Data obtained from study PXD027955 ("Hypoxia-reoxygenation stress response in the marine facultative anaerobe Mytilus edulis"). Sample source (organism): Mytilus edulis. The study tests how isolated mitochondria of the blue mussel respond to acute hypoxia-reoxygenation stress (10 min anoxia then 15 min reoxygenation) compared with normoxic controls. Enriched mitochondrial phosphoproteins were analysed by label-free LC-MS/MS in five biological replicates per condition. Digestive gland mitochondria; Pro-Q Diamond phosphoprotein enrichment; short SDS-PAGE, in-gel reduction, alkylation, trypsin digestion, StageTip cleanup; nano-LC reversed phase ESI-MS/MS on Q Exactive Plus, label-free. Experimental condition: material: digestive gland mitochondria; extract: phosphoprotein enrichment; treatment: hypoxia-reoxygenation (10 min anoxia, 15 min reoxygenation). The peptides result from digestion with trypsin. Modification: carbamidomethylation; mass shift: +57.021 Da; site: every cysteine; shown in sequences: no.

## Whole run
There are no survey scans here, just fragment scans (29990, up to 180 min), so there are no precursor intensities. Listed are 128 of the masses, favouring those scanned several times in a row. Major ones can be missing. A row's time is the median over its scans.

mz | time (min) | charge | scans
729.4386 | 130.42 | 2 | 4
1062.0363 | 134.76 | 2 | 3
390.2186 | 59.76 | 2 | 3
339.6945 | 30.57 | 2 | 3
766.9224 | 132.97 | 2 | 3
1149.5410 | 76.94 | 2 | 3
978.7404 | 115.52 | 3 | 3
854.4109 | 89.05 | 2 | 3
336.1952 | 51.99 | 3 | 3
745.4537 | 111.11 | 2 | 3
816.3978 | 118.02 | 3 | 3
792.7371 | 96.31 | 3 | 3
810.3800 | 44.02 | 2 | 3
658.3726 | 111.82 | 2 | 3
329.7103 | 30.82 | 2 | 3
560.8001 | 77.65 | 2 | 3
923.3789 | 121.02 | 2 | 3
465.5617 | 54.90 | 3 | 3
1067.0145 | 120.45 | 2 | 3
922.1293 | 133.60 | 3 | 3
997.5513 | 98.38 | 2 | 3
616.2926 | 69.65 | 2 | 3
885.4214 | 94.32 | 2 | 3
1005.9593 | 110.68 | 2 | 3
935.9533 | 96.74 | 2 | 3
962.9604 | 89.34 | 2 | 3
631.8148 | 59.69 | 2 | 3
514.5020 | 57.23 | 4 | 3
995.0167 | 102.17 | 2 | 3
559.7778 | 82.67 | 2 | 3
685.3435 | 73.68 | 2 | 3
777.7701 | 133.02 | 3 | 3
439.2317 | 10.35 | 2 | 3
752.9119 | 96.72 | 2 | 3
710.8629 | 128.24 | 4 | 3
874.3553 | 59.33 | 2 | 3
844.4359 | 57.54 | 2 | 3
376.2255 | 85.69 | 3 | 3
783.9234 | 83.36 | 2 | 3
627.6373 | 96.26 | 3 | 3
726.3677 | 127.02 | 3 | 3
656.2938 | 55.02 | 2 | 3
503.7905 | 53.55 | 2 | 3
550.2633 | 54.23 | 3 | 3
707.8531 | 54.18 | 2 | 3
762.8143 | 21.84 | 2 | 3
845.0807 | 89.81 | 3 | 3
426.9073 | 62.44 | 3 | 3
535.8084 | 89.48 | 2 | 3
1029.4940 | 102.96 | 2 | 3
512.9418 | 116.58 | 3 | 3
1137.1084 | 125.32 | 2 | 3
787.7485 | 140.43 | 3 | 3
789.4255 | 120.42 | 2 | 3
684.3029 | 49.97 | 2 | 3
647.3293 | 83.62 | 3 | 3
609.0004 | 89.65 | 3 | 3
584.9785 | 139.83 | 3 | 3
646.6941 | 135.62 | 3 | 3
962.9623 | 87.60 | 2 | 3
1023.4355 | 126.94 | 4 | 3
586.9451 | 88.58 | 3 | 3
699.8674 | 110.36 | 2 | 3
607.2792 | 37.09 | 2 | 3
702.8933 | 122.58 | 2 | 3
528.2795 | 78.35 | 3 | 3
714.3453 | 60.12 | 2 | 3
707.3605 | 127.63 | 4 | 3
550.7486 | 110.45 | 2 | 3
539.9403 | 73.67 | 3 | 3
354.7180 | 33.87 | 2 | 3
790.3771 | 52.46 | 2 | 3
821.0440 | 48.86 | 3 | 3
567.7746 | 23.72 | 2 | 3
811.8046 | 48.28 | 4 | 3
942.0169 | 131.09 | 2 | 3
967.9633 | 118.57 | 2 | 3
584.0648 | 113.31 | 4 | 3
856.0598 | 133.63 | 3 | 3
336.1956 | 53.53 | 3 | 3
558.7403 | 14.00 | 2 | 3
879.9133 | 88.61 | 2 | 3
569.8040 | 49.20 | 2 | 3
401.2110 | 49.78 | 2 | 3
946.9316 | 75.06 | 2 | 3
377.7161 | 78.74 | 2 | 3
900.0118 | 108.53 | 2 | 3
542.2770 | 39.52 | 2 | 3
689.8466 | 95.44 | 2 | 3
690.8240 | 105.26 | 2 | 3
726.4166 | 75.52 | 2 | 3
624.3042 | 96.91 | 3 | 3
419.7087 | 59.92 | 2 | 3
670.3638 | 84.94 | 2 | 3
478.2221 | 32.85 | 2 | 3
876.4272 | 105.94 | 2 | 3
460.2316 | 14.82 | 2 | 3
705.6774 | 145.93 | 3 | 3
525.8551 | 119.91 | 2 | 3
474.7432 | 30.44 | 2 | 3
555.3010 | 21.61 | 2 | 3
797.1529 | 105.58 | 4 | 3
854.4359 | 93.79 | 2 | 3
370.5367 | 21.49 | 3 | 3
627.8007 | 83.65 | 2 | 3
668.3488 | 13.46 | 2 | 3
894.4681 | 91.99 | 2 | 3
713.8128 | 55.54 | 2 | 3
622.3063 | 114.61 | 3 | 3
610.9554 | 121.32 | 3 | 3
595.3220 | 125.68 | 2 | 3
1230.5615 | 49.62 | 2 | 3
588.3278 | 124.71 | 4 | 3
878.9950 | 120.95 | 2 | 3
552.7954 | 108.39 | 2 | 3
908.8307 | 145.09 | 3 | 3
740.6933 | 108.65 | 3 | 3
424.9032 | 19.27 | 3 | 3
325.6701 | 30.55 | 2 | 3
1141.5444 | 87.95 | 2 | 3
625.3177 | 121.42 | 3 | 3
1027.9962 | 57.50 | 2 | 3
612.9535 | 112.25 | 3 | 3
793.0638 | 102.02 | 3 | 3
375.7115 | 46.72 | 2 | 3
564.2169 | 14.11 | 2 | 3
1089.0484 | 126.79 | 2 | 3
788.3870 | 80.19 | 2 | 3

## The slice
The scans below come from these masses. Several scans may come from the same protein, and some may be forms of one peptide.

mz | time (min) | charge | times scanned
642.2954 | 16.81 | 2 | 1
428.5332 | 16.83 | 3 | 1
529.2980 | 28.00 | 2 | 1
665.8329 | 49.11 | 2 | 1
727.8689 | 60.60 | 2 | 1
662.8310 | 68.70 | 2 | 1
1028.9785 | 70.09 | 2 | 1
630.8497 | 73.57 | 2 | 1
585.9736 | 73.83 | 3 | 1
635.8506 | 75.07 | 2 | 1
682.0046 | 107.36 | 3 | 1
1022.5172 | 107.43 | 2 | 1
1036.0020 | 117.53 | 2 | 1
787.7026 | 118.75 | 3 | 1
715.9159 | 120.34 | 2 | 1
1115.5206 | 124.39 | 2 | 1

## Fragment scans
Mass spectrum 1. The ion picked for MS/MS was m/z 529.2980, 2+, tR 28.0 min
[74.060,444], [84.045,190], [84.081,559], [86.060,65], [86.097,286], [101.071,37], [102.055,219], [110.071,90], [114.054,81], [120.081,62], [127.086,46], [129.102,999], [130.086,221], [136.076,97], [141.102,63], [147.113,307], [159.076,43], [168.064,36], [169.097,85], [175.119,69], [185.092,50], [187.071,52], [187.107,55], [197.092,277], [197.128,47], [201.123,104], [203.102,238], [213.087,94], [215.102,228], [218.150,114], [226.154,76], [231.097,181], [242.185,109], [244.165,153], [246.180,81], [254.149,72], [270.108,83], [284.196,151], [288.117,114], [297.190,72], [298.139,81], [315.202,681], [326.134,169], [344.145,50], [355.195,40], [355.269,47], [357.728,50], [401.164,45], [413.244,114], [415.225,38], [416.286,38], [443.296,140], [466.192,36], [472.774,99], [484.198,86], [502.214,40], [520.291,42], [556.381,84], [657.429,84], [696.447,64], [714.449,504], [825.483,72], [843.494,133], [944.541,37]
Peptide: (ac)-ATEGTLKPAK, 99%
Ion assignments:
[74.060,444] "T immonium", [84.045,190] "E-H2O immonium", [84.081,559] "K-NH3 immonium", [86.060,65] "a1", [86.097,286] "L/I immonium", [101.071,37] "n/a", [102.055,219] "E immonium", [110.071,90] "n/a", [114.054,81] "b1", [120.081,62] "n/a", [127.086,46] "n/a", [129.102,999] "y1-H2O", [130.086,221] "y1-NH3", [136.076,97] "n/a", [141.102,63] "internal PA-CO", [147.113,307] "y1", [159.076,43] "internal GT", [168.064,36] "n/a", [169.097,85] "internal PA", [175.119,69] "n/a", [185.092,50] "n/a", [187.071,52] "internal EG", [187.107,55] "a2", [197.092,277] "b2-H2O", [197.128,47] "n/a", [201.123,104] "y2-NH3", [203.102,238] "internal TE-CO", [213.087,94] "internal TE-H2O", [215.102,228] "b2", [218.150,114] "y2", [226.154,76] "internal KP", [231.097,181] "internal TE", [242.185,109] "internal LK", [244.165,153] "n/a", [246.180,81] "n/a", [254.149,72] "n/a", [270.108,83] "internal TEG-H2O", [284.196,151] "n/a", [288.117,114] "internal TEG", [297.190,72] "y3-H2O", [298.139,81] "n/a", [315.202,681] "y3", [326.134,169] "b3-H2O", [344.145,50] "b3", [355.195,40] "n/a", [355.269,47] "n/a", [357.728,50] "y7++", [401.164,45] "b4", [413.244,114] "y8-H2O++", [415.225,38] "n/a", [416.286,38] "n/a", [443.296,140] "y4", [466.192,36] "n/a", [472.774,99] "y9++", [484.198,86] "b5-H2O", [502.214,40] "b5", [520.291,42] "prec-H2O++", [556.381,84] "y5", [657.429,84] "y6", [696.447,64] "n/a", [714.449,504] "y7", [825.483,72] "y8-H2O", [843.494,133] "y8", [944.541,37] "y9"

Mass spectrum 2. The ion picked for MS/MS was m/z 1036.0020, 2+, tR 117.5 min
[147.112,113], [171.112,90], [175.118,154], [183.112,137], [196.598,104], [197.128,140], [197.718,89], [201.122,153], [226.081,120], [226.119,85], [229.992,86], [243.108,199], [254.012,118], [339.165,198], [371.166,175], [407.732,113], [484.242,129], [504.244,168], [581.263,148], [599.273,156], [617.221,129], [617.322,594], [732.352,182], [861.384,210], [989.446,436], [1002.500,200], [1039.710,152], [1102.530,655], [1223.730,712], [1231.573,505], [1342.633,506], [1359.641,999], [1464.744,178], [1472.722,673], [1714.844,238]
Peptide: EVQNQIQELQEDLEAER, 99%
Ion assignments:
[147.112,113] "n/a", [171.112,90] "n/a", [175.118,154] "y1", [183.112,137] "n/a", [196.598,104] "n/a", [197.128,140] "n/a", [197.718,89] "n/a", [201.122,153] "a2", [226.081,120] "n/a", [226.119,85] "n/a", [229.992,86] "n/a", [243.108,199] "internal QN", [254.012,118] "n/a", [339.165,198] "b3-H2O", [371.166,175] "internal QNQ", [407.732,113] "n/a", [484.242,129] "n/a", [504.244,168] "y4", [581.263,148] "b5-H2O", [599.273,156] "b5", [617.221,129] "n/a", [617.322,594] "y5", [732.352,182] "y6", [861.384,210] "y7", [989.446,436] "y8", [1002.500,200] "n/a", [1039.710,152] "n/a", [1102.530,655] "y9", [1223.730,712] "n/a", [1231.573,505] "y10", [1342.633,506] "y11-NH3", [1359.641,999] "y11", [1464.744,178] "n/a", [1472.722,673] "y12", [1714.844,238] "y14"

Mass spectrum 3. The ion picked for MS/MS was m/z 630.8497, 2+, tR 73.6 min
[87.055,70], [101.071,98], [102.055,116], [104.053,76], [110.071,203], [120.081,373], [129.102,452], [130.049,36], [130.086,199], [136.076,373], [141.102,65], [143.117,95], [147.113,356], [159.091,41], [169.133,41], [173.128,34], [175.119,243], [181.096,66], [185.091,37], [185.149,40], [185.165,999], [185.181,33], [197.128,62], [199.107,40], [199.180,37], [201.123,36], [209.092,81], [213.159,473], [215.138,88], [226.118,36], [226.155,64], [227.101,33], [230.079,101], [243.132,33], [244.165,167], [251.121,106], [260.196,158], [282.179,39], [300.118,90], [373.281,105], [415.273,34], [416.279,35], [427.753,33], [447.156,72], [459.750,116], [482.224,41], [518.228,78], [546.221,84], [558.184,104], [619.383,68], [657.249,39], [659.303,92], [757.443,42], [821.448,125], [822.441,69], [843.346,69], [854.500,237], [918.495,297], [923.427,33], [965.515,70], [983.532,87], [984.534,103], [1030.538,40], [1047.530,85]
Peptide: VIEPSDM(ox)VLLK as its M+1 isotope, 99%
Ion assignments:
[87.055,70] "n/a", [101.071,98] "n/a", [102.055,116] "E immonium", [104.053,76] "M immonium", [110.071,203] "n/a", [120.081,373] "n/a", [129.102,452] "y1-H2O", [130.049,36] "n/a", [130.086,199] "y1-NH3", [136.076,373] "n/a", [141.102,65] "n/a", [143.117,95] "n/a", [147.113,356] "y1", [159.091,41] "n/a", [169.133,41] "n/a", [173.128,34] "n/a", [175.119,243] "n/a", [181.096,66] "n/a", [185.091,37] "n/a", [185.149,40] "n/a", [185.165,999] "a2", [185.181,33] "n/a", [197.128,62] "n/a", [199.107,40] "n/a", [199.180,37] "n/a", [201.123,36] "n/a", [209.092,81] "n/a", [213.159,473] "b2", [215.138,88] "n/a", [226.118,36] "n/a", [226.155,64] "n/a", [227.101,33] "n/a", [230.079,101] "n/a", [243.132,33] "n/a", [244.165,167] "n/a", [251.121,106] "n/a", [260.196,158] "y2", [282.179,39] "n/a", [300.118,90] "internal PSD", [373.281,105] "y3", [415.273,34] "n/a", [416.279,35] "n/a", [427.753,33] "y8-CH4SO++", [447.156,72] "internal PSDM(ox)", [459.750,116] "y8++", [482.224,41] "n/a", [518.228,78] "n/a", [546.221,84] "internal PSDM(ox)V", [558.184,104] "n/a", [619.383,68] "y5", [657.249,39] "n/a", [659.303,92] "internal PSDM(ox)VL", [757.443,42] "y7-CH4SO", [821.448,125] "y7", [822.441,69] "n/a", [843.346,69] "n/a", [854.500,237] "y8-CH4SO", [918.495,297] "y8", [923.427,33] "n/a", [965.515,70] "n/a", [983.532,87] "y9-CH4SO", [984.534,103] "y9-CH4SO isotope", [1030.538,40] "n/a", [1047.530,85] "y9"

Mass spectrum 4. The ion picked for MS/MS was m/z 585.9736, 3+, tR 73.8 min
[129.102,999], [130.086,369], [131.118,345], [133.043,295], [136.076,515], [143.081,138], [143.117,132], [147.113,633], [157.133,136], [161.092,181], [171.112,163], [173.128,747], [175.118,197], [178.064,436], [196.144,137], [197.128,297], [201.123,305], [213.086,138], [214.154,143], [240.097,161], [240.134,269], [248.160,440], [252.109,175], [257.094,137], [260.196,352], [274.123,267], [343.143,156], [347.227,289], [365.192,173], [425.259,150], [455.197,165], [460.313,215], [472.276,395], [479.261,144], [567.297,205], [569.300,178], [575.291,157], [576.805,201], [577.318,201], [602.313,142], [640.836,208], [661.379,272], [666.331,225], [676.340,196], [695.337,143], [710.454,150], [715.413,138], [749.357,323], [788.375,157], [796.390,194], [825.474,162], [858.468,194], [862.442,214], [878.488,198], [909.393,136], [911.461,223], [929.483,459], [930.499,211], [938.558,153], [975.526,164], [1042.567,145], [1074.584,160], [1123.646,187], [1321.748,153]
Peptide: ICCPTGQLDHIIVTK as its M+1 isotope, 99%
Ion assignments:
[129.102,999] "y1-H2O", [130.086,369] "y1-NH3", [131.118,345] "n/a", [133.043,295] "C(cam) immonium", [136.076,515] "n/a", [143.081,138] "n/a", [143.117,132] "n/a", [147.113,633] "y1", [157.133,136] "n/a", [161.092,181] "n/a", [171.112,163] "n/a", [173.128,747] "n/a", [175.118,197] "n/a", [178.064,436] "n/a", [196.144,137] "n/a", [197.128,297] "n/a", [201.123,305] "n/a", [213.086,138] "n/a", [214.154,143] "n/a", [240.097,161] "n/a", [240.134,269] "n/a", [248.160,440] "y2", [252.109,175] "n/a", [257.094,137] "n/a", [260.196,352] "n/a", [274.123,267] "b2", [343.143,156] "n/a", [347.227,289] "y3", [365.192,173] "n/a", [425.259,150] "n/a", [455.197,165] "n/a", [460.313,215] "y4", [472.276,395] "n/a", [479.261,144] "internal LDHI", [567.297,205] "n/a", [569.300,178] "n/a", [575.291,157] "n/a", [576.805,201] "n/a", [577.318,201] "n/a", [602.313,142] "n/a", [640.836,208] "n/a", [661.379,272] "y12++", [666.331,225] "n/a", [676.340,196] "n/a", [695.337,143] "n/a", [710.454,150] "y6", [715.413,138] "n/a", [749.357,323] "n/a", [788.375,157] "n/a", [796.390,194] "b14-NH3++", [825.474,162] "y7", [858.468,194] "n/a", [862.442,214] "n/a", [878.488,198] "n/a", [909.393,136] "n/a", [911.461,223] "n/a", [929.483,459] "n/a", [930.499,211] "n/a", [938.558,153] "y8", [975.526,164] "n/a", [1042.567,145] "n/a", [1074.584,160] "n/a", [1123.646,187] "y10", [1321.748,153] "y12"

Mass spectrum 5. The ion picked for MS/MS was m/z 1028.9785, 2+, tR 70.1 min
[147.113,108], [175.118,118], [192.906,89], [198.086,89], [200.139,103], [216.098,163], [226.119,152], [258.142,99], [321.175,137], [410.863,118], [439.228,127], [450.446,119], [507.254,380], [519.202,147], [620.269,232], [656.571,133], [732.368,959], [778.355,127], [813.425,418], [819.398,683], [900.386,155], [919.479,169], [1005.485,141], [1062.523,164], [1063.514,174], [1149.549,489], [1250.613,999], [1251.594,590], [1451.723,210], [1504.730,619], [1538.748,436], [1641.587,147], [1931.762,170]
Peptide: SDSQTSSITSGSVSPQWSSK as its M+1 isotope, 99%
Ion assignments:
[147.113,108] "y1", [175.118,118] "n/a", [192.906,89] "n/a", [198.086,89] "internal SQ-H2O", [200.139,103] "n/a", [216.098,163] "internal SQ", [226.119,152] "internal PQ", [258.142,99] "n/a", [321.175,137] "y3", [410.863,118] "n/a", [439.228,127] "n/a", [450.446,119] "n/a", [507.254,380] "y4", [519.202,147] "b5", [620.269,232] "n/a", [656.571,133] "n/a", [732.368,959] "y6", [778.355,127] "n/a", [813.425,418] "n/a", [819.398,683] "y7", [900.386,155] "n/a", [919.479,169] "n/a", [1005.485,141] "y9", [1062.523,164] "y10", [1063.514,174] "n/a", [1149.549,489] "y11", [1250.613,999] "y12", [1251.594,590] "n/a", [1451.723,210] "n/a", [1504.730,619] "n/a", [1538.748,436] "n/a", [1641.587,147] "n/a", [1931.762,170] "n/a"

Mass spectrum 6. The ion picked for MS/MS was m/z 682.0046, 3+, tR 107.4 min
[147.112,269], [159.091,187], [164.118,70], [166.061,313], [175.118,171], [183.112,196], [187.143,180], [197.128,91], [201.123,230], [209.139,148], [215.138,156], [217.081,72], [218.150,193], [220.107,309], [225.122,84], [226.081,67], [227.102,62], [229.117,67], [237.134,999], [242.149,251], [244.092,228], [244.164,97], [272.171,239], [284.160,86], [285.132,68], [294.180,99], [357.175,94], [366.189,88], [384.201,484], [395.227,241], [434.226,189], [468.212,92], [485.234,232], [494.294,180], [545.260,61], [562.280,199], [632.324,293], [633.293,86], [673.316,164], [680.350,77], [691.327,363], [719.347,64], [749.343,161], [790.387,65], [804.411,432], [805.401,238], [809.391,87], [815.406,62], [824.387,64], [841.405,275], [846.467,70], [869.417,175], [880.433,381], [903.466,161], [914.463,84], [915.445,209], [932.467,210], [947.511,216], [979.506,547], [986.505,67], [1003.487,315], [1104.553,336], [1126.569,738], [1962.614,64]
Peptide: LQNELDQVTAQLEQTDAK, 90%
Ion assignments:
[147.112,269] "y1", [159.091,187] "n/a", [164.118,70] "n/a", [166.061,313] "n/a", [175.118,171] "n/a", [183.112,196] "n/a", [187.143,180] "n/a", [197.128,91] "n/a", [201.123,230] "y2-NH3", [209.139,148] "n/a", [215.138,156] "n/a", [217.081,72] "n/a", [218.150,193] "y2", [220.107,309] "n/a", [225.122,84] "b2-NH3", [226.081,67] "n/a", [227.102,62] "n/a", [229.117,67] "n/a", [237.134,999] "n/a", [242.149,251] "b2", [244.092,228] "n/a", [244.164,97] "n/a", [272.171,239] "n/a", [284.160,86] "n/a", [285.132,68] "n/a", [294.180,99] "n/a", [357.175,94] "internal NEL", [366.189,88] "n/a", [384.201,484] "n/a", [395.227,241] "n/a", [434.226,189] "y4", [468.212,92] "b4-NH3", [485.234,232] "b4", [494.294,180] "n/a", [545.260,61] "y5-NH3", [562.280,199] "y5", [632.324,293] "n/a", [633.293,86] "n/a", [673.316,164] "y6-H2O", [680.350,77] "n/a", [691.327,363] "y6", [719.347,64] "n/a", [749.343,161] "n/a", [790.387,65] "n/a", [804.411,432] "y7", [805.401,238] "n/a", [809.391,87] "n/a", [815.406,62] "n/a", [824.387,64] "b7-NH3", [841.405,275] "b7", [846.467,70] "n/a", [869.417,175] "n/a", [880.433,381] "n/a", [903.466,161] "n/a", [914.463,84] "y8-H2O", [915.445,209] "y8-NH3", [932.467,210] "y8", [947.511,216] "n/a", [979.506,547] "n/a", [986.505,67] "n/a", [1003.487,315] "n/a", [1104.553,336] "y10", [1126.569,738] "n/a", [1962.614,64] "n/a"

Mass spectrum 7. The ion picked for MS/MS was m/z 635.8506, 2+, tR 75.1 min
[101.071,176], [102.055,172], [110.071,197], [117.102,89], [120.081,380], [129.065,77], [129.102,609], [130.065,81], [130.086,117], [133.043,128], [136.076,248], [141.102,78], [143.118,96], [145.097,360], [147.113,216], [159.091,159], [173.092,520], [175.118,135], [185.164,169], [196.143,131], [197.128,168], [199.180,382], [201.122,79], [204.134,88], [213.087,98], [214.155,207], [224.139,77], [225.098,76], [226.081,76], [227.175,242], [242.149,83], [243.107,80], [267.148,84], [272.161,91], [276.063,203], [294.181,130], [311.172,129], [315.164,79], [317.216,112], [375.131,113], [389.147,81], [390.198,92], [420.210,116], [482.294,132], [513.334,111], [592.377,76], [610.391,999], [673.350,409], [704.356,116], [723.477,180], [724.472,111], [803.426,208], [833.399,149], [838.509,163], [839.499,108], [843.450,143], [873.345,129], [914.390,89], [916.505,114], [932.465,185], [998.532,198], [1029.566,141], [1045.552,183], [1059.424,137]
Peptide: TAVCDIPPVGLK as its M+1 isotope, 90%
Ion assignments:
[101.071,176] "n/a", [102.055,172] "n/a", [110.071,197] "n/a", [117.102,89] "n/a", [120.081,380] "n/a", [129.065,77] "n/a", [129.102,609] "y1-H2O", [130.065,81] "n/a", [130.086,117] "y1-NH3", [133.043,128] "C(cam) immonium", [136.076,248] "n/a", [141.102,78] "n/a", [143.118,96] "n/a", [145.097,360] "a2", [147.113,216] "y1", [159.091,159] "n/a", [173.092,520] "b2", [175.118,135] "n/a", [185.164,169] "n/a", [196.143,131] "n/a", [197.128,168] "n/a", [199.180,382] "n/a", [201.122,79] "n/a", [204.134,88] "n/a", [213.087,98] "n/a", [214.155,207] "n/a", [224.139,77] "n/a", [225.098,76] "n/a", [226.081,76] "n/a", [227.175,242] "n/a", [242.149,83] "n/a", [243.107,80] "n/a", [267.148,84] "n/a", [272.161,91] "b3", [276.063,203] "n/a", [294.181,130] "internal PPV", [311.172,129] "n/a", [315.164,79] "n/a", [317.216,112] "y3", [375.131,113] "internal VCD", [389.147,81] "internal CDI", [390.198,92] "n/a", [420.210,116] "n/a", [482.294,132] "n/a", [513.334,111] "y5", [592.377,76] "n/a", [610.391,999] "y6", [673.350,409] "n/a", [704.356,116] "n/a", [723.477,180] "y7", [724.472,111] "n/a", [803.426,208] "n/a", [833.399,149] "n/a", [838.509,163] "y8", [839.499,108] "n/a", [843.450,143] "n/a", [873.345,129] "n/a", [914.390,89] "n/a", [916.505,114] "n/a", [932.465,185] "n/a", [998.532,198] "y9", [1029.566,141] "n/a", [1045.552,183] "n/a", [1059.424,137] "n/a"

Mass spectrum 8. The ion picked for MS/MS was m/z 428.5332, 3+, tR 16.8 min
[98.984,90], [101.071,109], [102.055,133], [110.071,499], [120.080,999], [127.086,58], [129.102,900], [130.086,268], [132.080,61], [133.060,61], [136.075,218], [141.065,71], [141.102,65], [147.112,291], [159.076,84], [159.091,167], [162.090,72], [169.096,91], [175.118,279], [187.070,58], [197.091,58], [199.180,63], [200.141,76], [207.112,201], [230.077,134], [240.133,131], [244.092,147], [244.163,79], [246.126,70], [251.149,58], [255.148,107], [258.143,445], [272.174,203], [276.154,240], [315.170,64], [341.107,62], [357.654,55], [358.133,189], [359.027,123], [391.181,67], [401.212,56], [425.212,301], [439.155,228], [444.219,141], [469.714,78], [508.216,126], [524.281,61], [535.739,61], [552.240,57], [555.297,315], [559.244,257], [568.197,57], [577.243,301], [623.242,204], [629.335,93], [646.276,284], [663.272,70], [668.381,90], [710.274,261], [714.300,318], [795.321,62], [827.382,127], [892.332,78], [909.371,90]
Peptide: VNDQLHGEDEK, 99%
Ion assignments:
[98.984,90] "n/a", [101.071,109] "Q immonium", [102.055,133] "E immonium", [110.071,499] "H immonium", [120.080,999] "n/a", [127.086,58] "n/a", [129.102,900] "y1-H2O", [130.086,268] "y1-NH3", [132.080,61] "n/a", [133.060,61] "n/a", [136.075,218] "n/a", [141.065,71] "n/a", [141.102,65] "n/a", [147.112,291] "y1", [159.076,84] "n/a", [159.091,167] "n/a", [162.090,72] "n/a", [169.096,91] "n/a", [175.118,279] "n/a", [187.070,58] "n/a", [197.091,58] "b2-NH3", [199.180,63] "n/a", [200.141,76] "n/a", [207.112,201] "n/a", [230.077,134] "n/a", [240.133,131] "n/a", [244.092,147] "n/a", [244.163,79] "n/a", [246.126,70] "n/a", [251.149,58] "n/a", [255.148,107] "n/a", [258.143,445] "y2-H2O", [272.174,203] "n/a", [276.154,240] "y2", [315.170,64] "n/a", [341.107,62] "n/a", [357.654,55] "y6++", [358.133,189] "internal NDQ", [359.027,123] "n/a", [391.181,67] "y3", [401.212,56] "n/a", [425.212,301] "n/a", [439.155,228] "internal HGED", [444.219,141] "n/a", [469.714,78] "y8-NH3++", [508.216,126] "n/a", [524.281,61] "n/a", [535.739,61] "y9++", [552.240,57] "n/a", [555.297,315] "n/a", [559.244,257] "n/a", [568.197,57] "n/a", [577.243,301] "y5", [623.242,204] "n/a", [629.335,93] "n/a", [646.276,284] "n/a", [663.272,70] "n/a", [668.381,90] "n/a", [710.274,261] "n/a", [714.300,318] "y6", [795.321,62] "n/a", [827.382,127] "y7", [892.332,78] "n/a", [909.371,90] "n/a"

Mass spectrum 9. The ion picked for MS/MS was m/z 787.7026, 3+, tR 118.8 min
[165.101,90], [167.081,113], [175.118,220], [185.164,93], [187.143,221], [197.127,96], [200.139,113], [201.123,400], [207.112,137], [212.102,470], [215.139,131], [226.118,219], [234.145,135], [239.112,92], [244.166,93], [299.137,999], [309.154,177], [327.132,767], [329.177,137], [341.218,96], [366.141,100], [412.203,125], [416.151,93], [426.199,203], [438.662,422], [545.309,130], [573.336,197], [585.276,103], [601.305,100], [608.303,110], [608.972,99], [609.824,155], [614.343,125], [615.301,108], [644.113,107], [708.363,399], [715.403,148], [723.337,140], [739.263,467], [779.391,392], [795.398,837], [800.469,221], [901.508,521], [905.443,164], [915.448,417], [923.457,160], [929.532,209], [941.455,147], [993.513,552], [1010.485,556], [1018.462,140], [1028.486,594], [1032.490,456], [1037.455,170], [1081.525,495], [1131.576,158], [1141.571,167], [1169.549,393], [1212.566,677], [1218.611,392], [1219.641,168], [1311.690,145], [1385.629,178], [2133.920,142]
Peptide: LGTDESTFNAIMASQSYEQLR, 90%
Ion assignments:
[165.101,90] "n/a", [167.081,113] "n/a", [175.118,220] "y1", [185.164,93] "n/a", [187.143,221] "n/a", [197.127,96] "n/a", [200.139,113] "n/a", [201.123,400] "n/a", [207.112,137] "n/a", [212.102,470] "n/a", [215.139,131] "n/a", [226.118,219] "n/a", [234.145,135] "n/a", [239.112,92] "n/a", [244.166,93] "a3", [299.137,999] "n/a", [309.154,177] "n/a", [327.132,767] "n/a", [329.177,137] "n/a", [341.218,96] "n/a", [366.141,100] "n/a", [412.203,125] "n/a", [416.151,93] "n/a", [426.199,203] "n/a", [438.662,422] "n/a", [545.309,130] "y4", [573.336,197] "n/a", [585.276,103] "n/a", [601.305,100] "n/a", [608.303,110] "n/a", [608.972,99] "n/a", [609.824,155] "n/a", [614.343,125] "n/a", [615.301,108] "n/a", [644.113,107] "n/a", [708.363,399] "y5", [715.403,148] "n/a", [723.337,140] "n/a", [739.263,467] "n/a", [779.391,392] "n/a", [795.398,837] "y6", [800.469,221] "n/a", [901.508,521] "n/a", [905.443,164] "y7-H2O", [915.448,417] "n/a", [923.457,160] "y7", [929.532,209] "n/a", [941.455,147] "n/a", [993.513,552] "n/a", [1010.485,556] "y8", [1018.462,140] "n/a", [1028.486,594] "n/a", [1032.490,456] "n/a", [1037.455,170] "n/a", [1081.525,495] "y9", [1131.576,158] "n/a", [1141.571,167] "n/a", [1169.549,393] "n/a", [1212.566,677] "y10", [1218.611,392] "n/a", [1219.641,168] "n/a", [1311.690,145] "n/a", [1385.629,178] "n/a", [2133.920,142] "n/a"

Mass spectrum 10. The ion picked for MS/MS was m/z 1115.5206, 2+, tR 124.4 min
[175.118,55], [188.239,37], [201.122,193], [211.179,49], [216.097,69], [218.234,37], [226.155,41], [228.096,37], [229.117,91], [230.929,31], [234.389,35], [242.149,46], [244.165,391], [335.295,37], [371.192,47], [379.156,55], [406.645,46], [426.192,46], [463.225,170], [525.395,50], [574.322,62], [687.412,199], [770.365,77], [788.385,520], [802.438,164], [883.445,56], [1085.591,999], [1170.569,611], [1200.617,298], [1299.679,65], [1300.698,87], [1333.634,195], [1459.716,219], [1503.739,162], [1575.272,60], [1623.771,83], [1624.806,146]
Peptide: DISQYYCVDPSVDINTIAR as its M+1 isotope, 65% or DISQ(deam)YYCVDPSVDINTIAR, 25%
A deamidated peptide is hard to tell from a heavier isotope of the unmodified one.
Ion assignments (best match):
[175.118,55] "y1", [188.239,37] "n/a", [201.122,193] "a2", [211.179,49] "n/a", [216.097,69] "internal SQ", [218.234,37] "n/a", [226.155,41] "n/a", [228.096,37] "n/a", [229.117,91] "b2", [230.929,31] "n/a", [234.389,35] "n/a", [242.149,46] "n/a", [244.165,391] "n/a", [335.295,37] "n/a", [371.192,47] "n/a", [379.156,55] "n/a", [406.645,46] "n/a", [426.192,46] "b4-H2O", [463.225,170] "n/a", [525.395,50] "n/a", [574.322,62] "n/a", [687.412,199] "y6", [770.365,77] "n/a", [788.385,520] "n/a", [802.438,164] "y7", [883.445,56] "n/a", [1085.591,999] "y10", [1170.569,611] "n/a", [1200.617,298] "y11", [1299.679,65] "y12", [1300.698,87] "n/a", [1333.634,195] "n/a", [1459.716,219] "y13", [1503.739,162] "n/a", [1575.272,60] "n/a", [1623.771,83] "n/a", [1624.806,146] "n/a"

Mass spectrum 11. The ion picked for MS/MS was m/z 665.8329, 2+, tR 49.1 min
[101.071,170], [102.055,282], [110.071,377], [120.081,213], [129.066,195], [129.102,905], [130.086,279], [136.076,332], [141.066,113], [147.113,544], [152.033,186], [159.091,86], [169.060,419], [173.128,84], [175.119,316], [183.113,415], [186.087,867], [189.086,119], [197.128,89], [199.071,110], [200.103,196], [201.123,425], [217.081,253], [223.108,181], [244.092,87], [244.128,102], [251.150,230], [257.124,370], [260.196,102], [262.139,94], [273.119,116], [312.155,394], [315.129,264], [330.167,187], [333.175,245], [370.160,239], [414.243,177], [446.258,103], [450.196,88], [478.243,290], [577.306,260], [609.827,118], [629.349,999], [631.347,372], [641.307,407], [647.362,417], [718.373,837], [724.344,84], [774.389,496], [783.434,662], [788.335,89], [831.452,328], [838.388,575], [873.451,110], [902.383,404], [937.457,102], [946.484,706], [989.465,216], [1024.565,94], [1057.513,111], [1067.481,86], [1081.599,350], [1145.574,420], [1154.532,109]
Peptide: GQAQDISGGALADK, 99%
Ion assignments:
[101.071,170] "Q immonium", [102.055,282] "n/a", [110.071,377] "n/a", [120.081,213] "n/a", [129.066,195] "n/a", [129.102,905] "y1-H2O", [130.086,279] "y1-NH3", [136.076,332] "n/a", [141.066,113] "n/a", [147.113,544] "y1", [152.033,186] "n/a", [159.091,86] "n/a", [169.060,419] "b2-NH3", [173.128,84] "n/a", [175.119,316] "n/a", [183.113,415] "n/a", [186.087,867] "b2", [189.086,119] "n/a", [197.128,89] "n/a", [199.071,110] "n/a", [200.103,196] "n/a", [201.123,425] "n/a", [217.081,253] "n/a", [223.108,181] "n/a", [244.092,87] "n/a", [244.128,102] "y2-H2O", [251.150,230] "n/a", [257.124,370] "b3", [260.196,102] "n/a", [262.139,94] "y2", [273.119,116] "internal SGGA", [312.155,394] "n/a", [315.129,264] "internal AQD", [330.167,187] "n/a", [333.175,245] "y3", [370.160,239] "n/a", [414.243,177] "n/a", [446.258,103] "y4", [450.196,88] "n/a", [478.243,290] "n/a", [577.306,260] "n/a", [609.827,118] "n/a", [629.349,999] "n/a", [631.347,372] "y7", [641.307,407] "n/a", [647.362,417] "n/a", [718.373,837] "y8", [724.344,84] "n/a", [774.389,496] "n/a", [783.434,662] "n/a", [788.335,89] "n/a", [831.452,328] "y9", [838.388,575] "n/a", [873.451,110] "n/a", [902.383,404] "n/a", [937.457,102] "n/a", [946.484,706] "y10", [989.465,216] "n/a", [1024.565,94] "n/a", [1057.513,111] "y11-NH3", [1067.481,86] "n/a", [1081.599,350] "n/a", [1145.574,420] "y12", [1154.532,109] "n/a"
Further peaks fit a co-eluting peptide: ISEVNM(ox)YGM(ox)VR [z=2] - y1 = 175.119, b2 = 201.123, b3 = 330.167, y4 = 478.243, y5 = 641.307, y7 = 902.383

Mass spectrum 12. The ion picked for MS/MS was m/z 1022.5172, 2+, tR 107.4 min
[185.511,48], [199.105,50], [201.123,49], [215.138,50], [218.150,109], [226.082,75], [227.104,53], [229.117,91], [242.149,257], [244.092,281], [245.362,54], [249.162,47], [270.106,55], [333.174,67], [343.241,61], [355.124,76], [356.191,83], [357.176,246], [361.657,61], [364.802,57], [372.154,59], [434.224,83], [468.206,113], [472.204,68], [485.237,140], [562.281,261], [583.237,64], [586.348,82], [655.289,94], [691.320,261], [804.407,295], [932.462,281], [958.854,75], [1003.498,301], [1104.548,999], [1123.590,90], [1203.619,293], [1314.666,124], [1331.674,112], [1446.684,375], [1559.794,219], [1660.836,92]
The same neutral mass as scan 6, in a different charge state and at about the same time. The peaks in common include scan 6's b4, y2, y4, y5, y6, y7, y8 and y10.
Peptide: LQNELDQVTAQLEQTDAK, 99%
Ion assignments:
[185.511,48] "n/a", [199.105,50] "n/a", [201.123,49] "y2-NH3", [215.138,50] "n/a", [218.150,109] "y2", [226.082,75] "internal NE-H2O", [227.104,53] "n/a", [229.117,91] "internal LD", [242.149,257] "b2", [244.092,281] "internal NE", [245.362,54] "n/a", [249.162,47] "n/a", [270.106,55] "n/a", [333.174,67] "y3", [343.241,61] "n/a", [355.124,76] "n/a", [356.191,83] "b3", [357.176,246] "internal NEL", [361.657,61] "n/a", [364.802,57] "n/a", [372.154,59] "n/a", [434.224,83] "y4", [468.206,113] "b4-NH3", [472.204,68] "internal NELD", [485.237,140] "b4", [562.281,261] "y5", [583.237,64] "n/a", [586.348,82] "n/a", [655.289,94] "n/a", [691.320,261] "y6", [804.407,295] "y7", [932.462,281] "y8", [958.854,75] "n/a", [1003.498,301] "y9", [1104.548,999] "y10", [1123.590,90] "n/a", [1203.619,293] "y11", [1314.666,124] "y12-NH3", [1331.674,112] "y12", [1446.684,375] "y13", [1559.794,219] "y14", [1660.836,92] "n/a"

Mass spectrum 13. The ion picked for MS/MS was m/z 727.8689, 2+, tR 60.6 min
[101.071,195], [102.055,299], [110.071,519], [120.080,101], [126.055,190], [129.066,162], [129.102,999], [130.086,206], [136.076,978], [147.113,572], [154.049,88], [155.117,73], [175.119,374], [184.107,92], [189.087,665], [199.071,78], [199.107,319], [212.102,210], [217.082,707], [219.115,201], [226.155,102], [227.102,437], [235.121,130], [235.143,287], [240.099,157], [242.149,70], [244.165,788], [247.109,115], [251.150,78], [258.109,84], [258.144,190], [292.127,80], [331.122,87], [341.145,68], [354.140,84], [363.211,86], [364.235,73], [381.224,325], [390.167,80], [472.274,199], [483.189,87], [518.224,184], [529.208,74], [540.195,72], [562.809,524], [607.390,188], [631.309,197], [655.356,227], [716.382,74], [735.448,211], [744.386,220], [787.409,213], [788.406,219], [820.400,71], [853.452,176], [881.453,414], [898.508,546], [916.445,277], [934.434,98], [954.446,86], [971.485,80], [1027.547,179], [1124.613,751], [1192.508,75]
Peptide: SENPEYQLLHPK, 99%
Ion assignments:
[101.071,195] "Q immonium", [102.055,299] "E immonium", [110.071,519] "H immonium", [120.080,101] "n/a", [126.055,190] "n/a", [129.066,162] "n/a", [129.102,999] "y1-H2O", [130.086,206] "y1-NH3", [136.076,978] "Y immonium", [147.113,572] "y1", [154.049,88] "n/a", [155.117,73] "n/a", [175.119,374] "n/a", [184.107,92] "internal NP-CO", [189.087,665] "a2", [199.071,78] "b2-H2O", [199.107,319] "internal PE-CO", [212.102,210] "internal NP", [217.082,707] "b2", [219.115,201] "n/a", [226.155,102] "y2-H2O", [227.102,437] "internal PE", [235.121,130] "internal HP", [235.143,287] "n/a", [240.099,157] "n/a", [242.149,70] "internal QL", [244.165,788] "y2", [247.109,115] "n/a", [251.150,78] "internal LH", [258.109,84] "n/a", [258.144,190] "n/a", [292.127,80] "internal YQ", [331.122,87] "b3", [341.145,68] "internal ENP", [354.140,84] "n/a", [363.211,86] "y3-H2O", [364.235,73] "internal LLH", [381.224,325] "y3", [390.167,80] "internal PEY", [472.274,199] "n/a", [483.189,87] "n/a", [518.224,184] "internal PEYQ", [529.208,74] "n/a", [540.195,72] "b5-NH3", [562.809,524] "y9++", [607.390,188] "y5", [631.309,197] "internal PEYQL", [655.356,227] "n/a", [716.382,74] "n/a", [735.448,211] "y6", [744.386,220] "internal PEYQLL", [787.409,213] "n/a", [788.406,219] "n/a", [820.400,71] "n/a", [853.452,176] "n/a", [881.453,414] "n/a", [898.508,546] "y7", [916.445,277] "n/a", [934.434,98] "n/a", [954.446,86] "n/a", [971.485,80] "n/a", [1027.547,179] "y8", [1124.613,751] "y9", [1192.508,75] "n/a"

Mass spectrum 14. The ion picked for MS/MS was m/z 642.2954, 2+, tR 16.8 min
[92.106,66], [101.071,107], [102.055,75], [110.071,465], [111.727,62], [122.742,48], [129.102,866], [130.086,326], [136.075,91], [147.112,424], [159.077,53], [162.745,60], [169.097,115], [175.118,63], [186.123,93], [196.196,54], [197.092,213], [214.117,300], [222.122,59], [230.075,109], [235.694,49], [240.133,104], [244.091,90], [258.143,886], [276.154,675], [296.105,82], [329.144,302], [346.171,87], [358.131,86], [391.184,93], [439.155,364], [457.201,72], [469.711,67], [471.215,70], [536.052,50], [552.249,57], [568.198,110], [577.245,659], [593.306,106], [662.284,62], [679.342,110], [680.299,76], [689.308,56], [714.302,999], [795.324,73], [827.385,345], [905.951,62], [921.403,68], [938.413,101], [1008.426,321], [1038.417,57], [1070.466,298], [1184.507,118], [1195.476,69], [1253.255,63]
Same neutral mass as scan 8, in a different charge state and at about the same time. Recurring here: scan 8's y1, y2, y3, y5, y6 and y7.
Peptide: VNDQLHGEDEK, 99%
Ion assignments:
[92.106,66] "n/a", [101.071,107] "Q immonium", [102.055,75] "E immonium", [110.071,465] "H immonium", [111.727,62] "n/a", [122.742,48] "n/a", [129.102,866] "y1-H2O", [130.086,326] "y1-NH3", [136.075,91] "n/a", [147.112,424] "y1", [159.077,53] "n/a", [162.745,60] "n/a", [169.097,115] "n/a", [175.118,63] "n/a", [186.123,93] "a2", [196.196,54] "n/a", [197.092,213] "b2-NH3", [214.117,300] "b2", [222.122,59] "n/a", [230.075,109] "internal ND", [235.694,49] "n/a", [240.133,104] "n/a", [244.091,90] "internal DQ", [258.143,886] "y2-H2O", [276.154,675] "y2", [296.105,82] "n/a", [329.144,302] "b3", [346.171,87] "n/a", [358.131,86] "internal NDQ", [391.184,93] "y3", [439.155,364] "internal HGED", [457.201,72] "b4", [469.711,67] "y8-NH3++", [471.215,70] "internal NDQL", [536.052,50] "n/a", [552.249,57] "n/a", [568.198,110] "n/a", [577.245,659] "y5", [593.306,106] "n/a", [662.284,62] "n/a", [679.342,110] "n/a", [680.299,76] "n/a", [689.308,56] "n/a", [714.302,999] "y6", [795.324,73] "n/a", [827.385,345] "y7", [905.951,62] "n/a", [921.403,68] "n/a", [938.413,101] "y8-NH3", [1008.426,321] "b9", [1038.417,57] "n/a", [1070.466,298] "y9", [1184.507,118] "y10", [1195.476,69] "n/a", [1253.255,63] "n/a"

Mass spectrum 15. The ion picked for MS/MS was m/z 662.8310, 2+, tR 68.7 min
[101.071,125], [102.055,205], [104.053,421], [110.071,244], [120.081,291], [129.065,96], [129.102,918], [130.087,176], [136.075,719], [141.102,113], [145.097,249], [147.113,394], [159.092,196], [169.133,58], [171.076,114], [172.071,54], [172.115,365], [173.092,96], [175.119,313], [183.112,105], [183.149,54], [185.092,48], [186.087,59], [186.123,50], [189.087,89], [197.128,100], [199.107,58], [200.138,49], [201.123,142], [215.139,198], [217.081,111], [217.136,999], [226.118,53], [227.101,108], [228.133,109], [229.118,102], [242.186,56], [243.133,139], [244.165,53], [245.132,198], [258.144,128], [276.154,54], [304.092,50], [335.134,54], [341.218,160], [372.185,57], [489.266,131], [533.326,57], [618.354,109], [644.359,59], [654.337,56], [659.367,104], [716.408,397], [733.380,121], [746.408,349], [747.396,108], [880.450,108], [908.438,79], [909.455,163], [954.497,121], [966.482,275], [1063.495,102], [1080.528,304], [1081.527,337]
Peptide: MLNGYSGLNVEK, 99%
Ion assignments:
[101.071,125] "n/a", [102.055,205] "E immonium", [104.053,421] "M immonium", [110.071,244] "n/a", [120.081,291] "n/a", [129.065,96] "n/a", [129.102,918] "y1-H2O", [130.087,176] "y1-NH3", [136.075,719] "Y immonium", [141.102,113] "n/a", [145.097,249] "n/a", [147.113,394] "y1", [159.092,196] "n/a", [169.133,58] "n/a", [171.076,114] "n/a", [172.071,54] "n/a", [172.115,365] "n/a", [173.092,96] "n/a", [175.119,313] "n/a", [183.112,105] "n/a", [183.149,54] "n/a", [185.092,48] "n/a", [186.087,59] "n/a", [186.123,50] "n/a", [189.087,89] "n/a", [197.128,100] "n/a", [199.107,58] "n/a", [200.138,49] "n/a", [201.123,142] "n/a", [215.139,198] "n/a", [217.081,111] "n/a", [217.136,999] "a2", [226.118,53] "n/a", [227.101,108] "n/a", [228.133,109] "n/a", [229.118,102] "n/a", [242.186,56] "n/a", [243.133,139] "n/a", [244.165,53] "n/a", [245.132,198] "b2", [258.144,128] "y2-H2O", [276.154,54] "y2", [304.092,50] "n/a", [335.134,54] "internal NGY", [341.218,160] "n/a", [372.185,57] "internal SGLN", [489.266,131] "y4", [533.326,57] "n/a", [618.354,109] "n/a", [644.359,59] "n/a", [654.337,56] "n/a", [659.367,104] "y6", [716.408,397] "n/a", [733.380,121] "n/a", [746.408,349] "y7", [747.396,108] "n/a", [880.450,108] "n/a", [908.438,79] "n/a", [909.455,163] "y8", [954.497,121] "n/a", [966.482,275] "y9", [1063.495,102] "y10-NH3", [1080.528,304] "y10", [1081.527,337] "y10 isotope"

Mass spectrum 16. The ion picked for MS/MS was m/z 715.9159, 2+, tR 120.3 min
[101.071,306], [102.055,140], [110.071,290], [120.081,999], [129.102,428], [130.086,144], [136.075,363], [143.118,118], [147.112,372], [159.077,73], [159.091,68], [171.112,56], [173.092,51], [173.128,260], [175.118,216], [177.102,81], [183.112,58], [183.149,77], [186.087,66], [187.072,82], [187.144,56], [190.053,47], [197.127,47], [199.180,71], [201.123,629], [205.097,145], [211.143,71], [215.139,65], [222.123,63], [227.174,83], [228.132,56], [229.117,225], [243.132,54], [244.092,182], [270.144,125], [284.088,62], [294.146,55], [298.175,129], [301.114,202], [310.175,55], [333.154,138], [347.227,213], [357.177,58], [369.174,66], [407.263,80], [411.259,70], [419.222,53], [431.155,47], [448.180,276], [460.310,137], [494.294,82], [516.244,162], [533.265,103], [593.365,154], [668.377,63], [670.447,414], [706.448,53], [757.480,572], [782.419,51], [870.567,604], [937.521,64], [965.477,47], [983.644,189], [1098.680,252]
Peptide: FGQDIISPLLTVK, 99%
Ion assignments:
[101.071,306] "Q immonium", [102.055,140] "n/a", [110.071,290] "n/a", [120.081,999] "F immonium", [129.102,428] "y1-H2O", [130.086,144] "y1-NH3", [136.075,363] "n/a", [143.118,118] "n/a", [147.112,372] "y1", [159.077,73] "n/a", [159.091,68] "n/a", [171.112,56] "n/a", [173.092,51] "n/a", [173.128,260] "internal IS-CO", [175.118,216] "n/a", [177.102,81] "a2", [183.112,58] "internal IS-H2O", [183.149,77] "internal PL-CO", [186.087,66] "internal GQ", [187.072,82] "n/a", [187.144,56] "internal LT-CO", [190.053,47] "n/a", [197.127,47] "internal LT-H2O", [199.180,71] "internal II-CO", [201.123,629] "internal IS", [205.097,145] "b2", [211.143,71] "internal PL", [215.139,65] "internal LT", [222.123,63] "n/a", [227.174,83] "internal II", [228.132,56] "n/a", [229.117,225] "internal DI", [243.132,54] "n/a", [244.092,182] "internal QD", [270.144,125] "n/a", [284.088,62] "n/a", [294.146,55] "n/a", [298.175,129] "internal ISP", [301.114,202] "internal GQD", [310.175,55] "n/a", [333.154,138] "b3", [347.227,213] "y3", [357.177,58] "internal QDI", [369.174,66] "n/a", [407.263,80] "n/a", [411.259,70] "internal IISP", [419.222,53] "n/a", [431.155,47] "b4-NH3", [448.180,276] "b4", [460.310,137] "y4", [494.294,82] "n/a", [516.244,162] "n/a", [533.265,103] "n/a", [593.365,154] "n/a", [668.377,63] "n/a", [670.447,414] "y6", [706.448,53] "n/a", [757.480,572] "y7", [782.419,51] "n/a", [870.567,604] "y8", [937.521,64] "n/a", [965.477,47] "n/a", [983.644,189] "y9", [1098.680,252] "y10"

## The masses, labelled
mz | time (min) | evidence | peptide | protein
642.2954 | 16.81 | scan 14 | VNDQLHGEDEK | inx
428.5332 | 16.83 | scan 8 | VNDQLHGEDEK | inx
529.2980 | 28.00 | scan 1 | (ac)-ATEGTLKPAK | Annexin (A0A8S3Q2H6)
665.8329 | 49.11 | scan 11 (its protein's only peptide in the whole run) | GQAQDISGGALADK | SEC31 (A0A8S3TJB1) (rests on one peptide)
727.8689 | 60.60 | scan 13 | SENPEYQLLHPK | Uncharacterized protein (A0A8S3V558)
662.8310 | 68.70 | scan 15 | MLNGYSGLNVEK | inx
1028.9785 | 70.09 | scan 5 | SDSQTSSITSGSVSPQWSSK as its M+1 isotope | EH domain-binding protein 1-like protein 1,EH domain-binding protein 1 (A0A8S3T1M5)
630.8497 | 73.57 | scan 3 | VIEPSDM(ox)VLLK as its M+1 isotope | EH domain-binding protein 1-like protein 1,EH domain-binding protein 1 (A0A8S3T1M5)
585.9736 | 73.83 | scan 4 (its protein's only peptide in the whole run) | ICCPTGQLDHIIVTK as its M+1 isotope | Methyltransferase-like protein 17, mitochondrial (A0A8S3QBD3) (rests on one peptide)
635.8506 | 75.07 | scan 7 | TAVCDIPPVGLK as its M+1 isotope | Tubulin beta chain (A0A8S3QAI2)
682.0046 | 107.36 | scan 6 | LQNELDQVTAQLEQTDAK | MYH9s (A0A8S3QQ76)
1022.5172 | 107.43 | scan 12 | LQNELDQVTAQLEQTDAK | MYH9s (A0A8S3QQ76)
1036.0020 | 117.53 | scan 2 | EVQNQIQELQEDLEAER | MYH9s (A0A8S3QQ76)
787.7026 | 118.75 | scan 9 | LGTDESTFNAIMASQSYEQLR | Annexin (A0A8S3Q2H6)
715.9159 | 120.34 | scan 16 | FGQDIISPLLTVK | SCFD1 (A0A8S3R009)
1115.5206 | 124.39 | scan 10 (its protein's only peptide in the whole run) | DISQYYCVDPSVDINTIAR as its M+1 isotope (uncertain) | Methyltransferase-like protein 17, mitochondrial (A0A8S3QBD3) (rests on one peptide)

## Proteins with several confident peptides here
- Scans 1 and 9: 2 peptides of Annexin (MEDL_5833, A0A8S3Q2H6). These scans cover residues 2-11 and 185-205 of its 222 residues.
- Scans 2, 6 and 12: 2 peptides of MYH9s (MEDL_12485, A0A8S3QQ76). These scans cover residues 1129-1145 and 1299-1316 of its 1944 residues.
- Scans 3 and 5: 2 peptides of EH domain-binding protein 1-like protein 1,EH domain-binding protein 1 (MEDL_37971, A0A8S3T1M5). These scans cover residues 508-518 and 723-742 of its 1112 residues.
- Scans 4 and 10: 2 peptides of Methyltransferase-like protein 17, mitochondrial (MEDL_7524, A0A8S3QBD3). These scans cover residues 233-251 and 428-442 of its 503 residues.
- Scans 8, 14 and 15: 2 peptides of Innexin (inx, A0A8S3PTP2). These scans cover residues 126-137 and 332-342 of its 401 residues.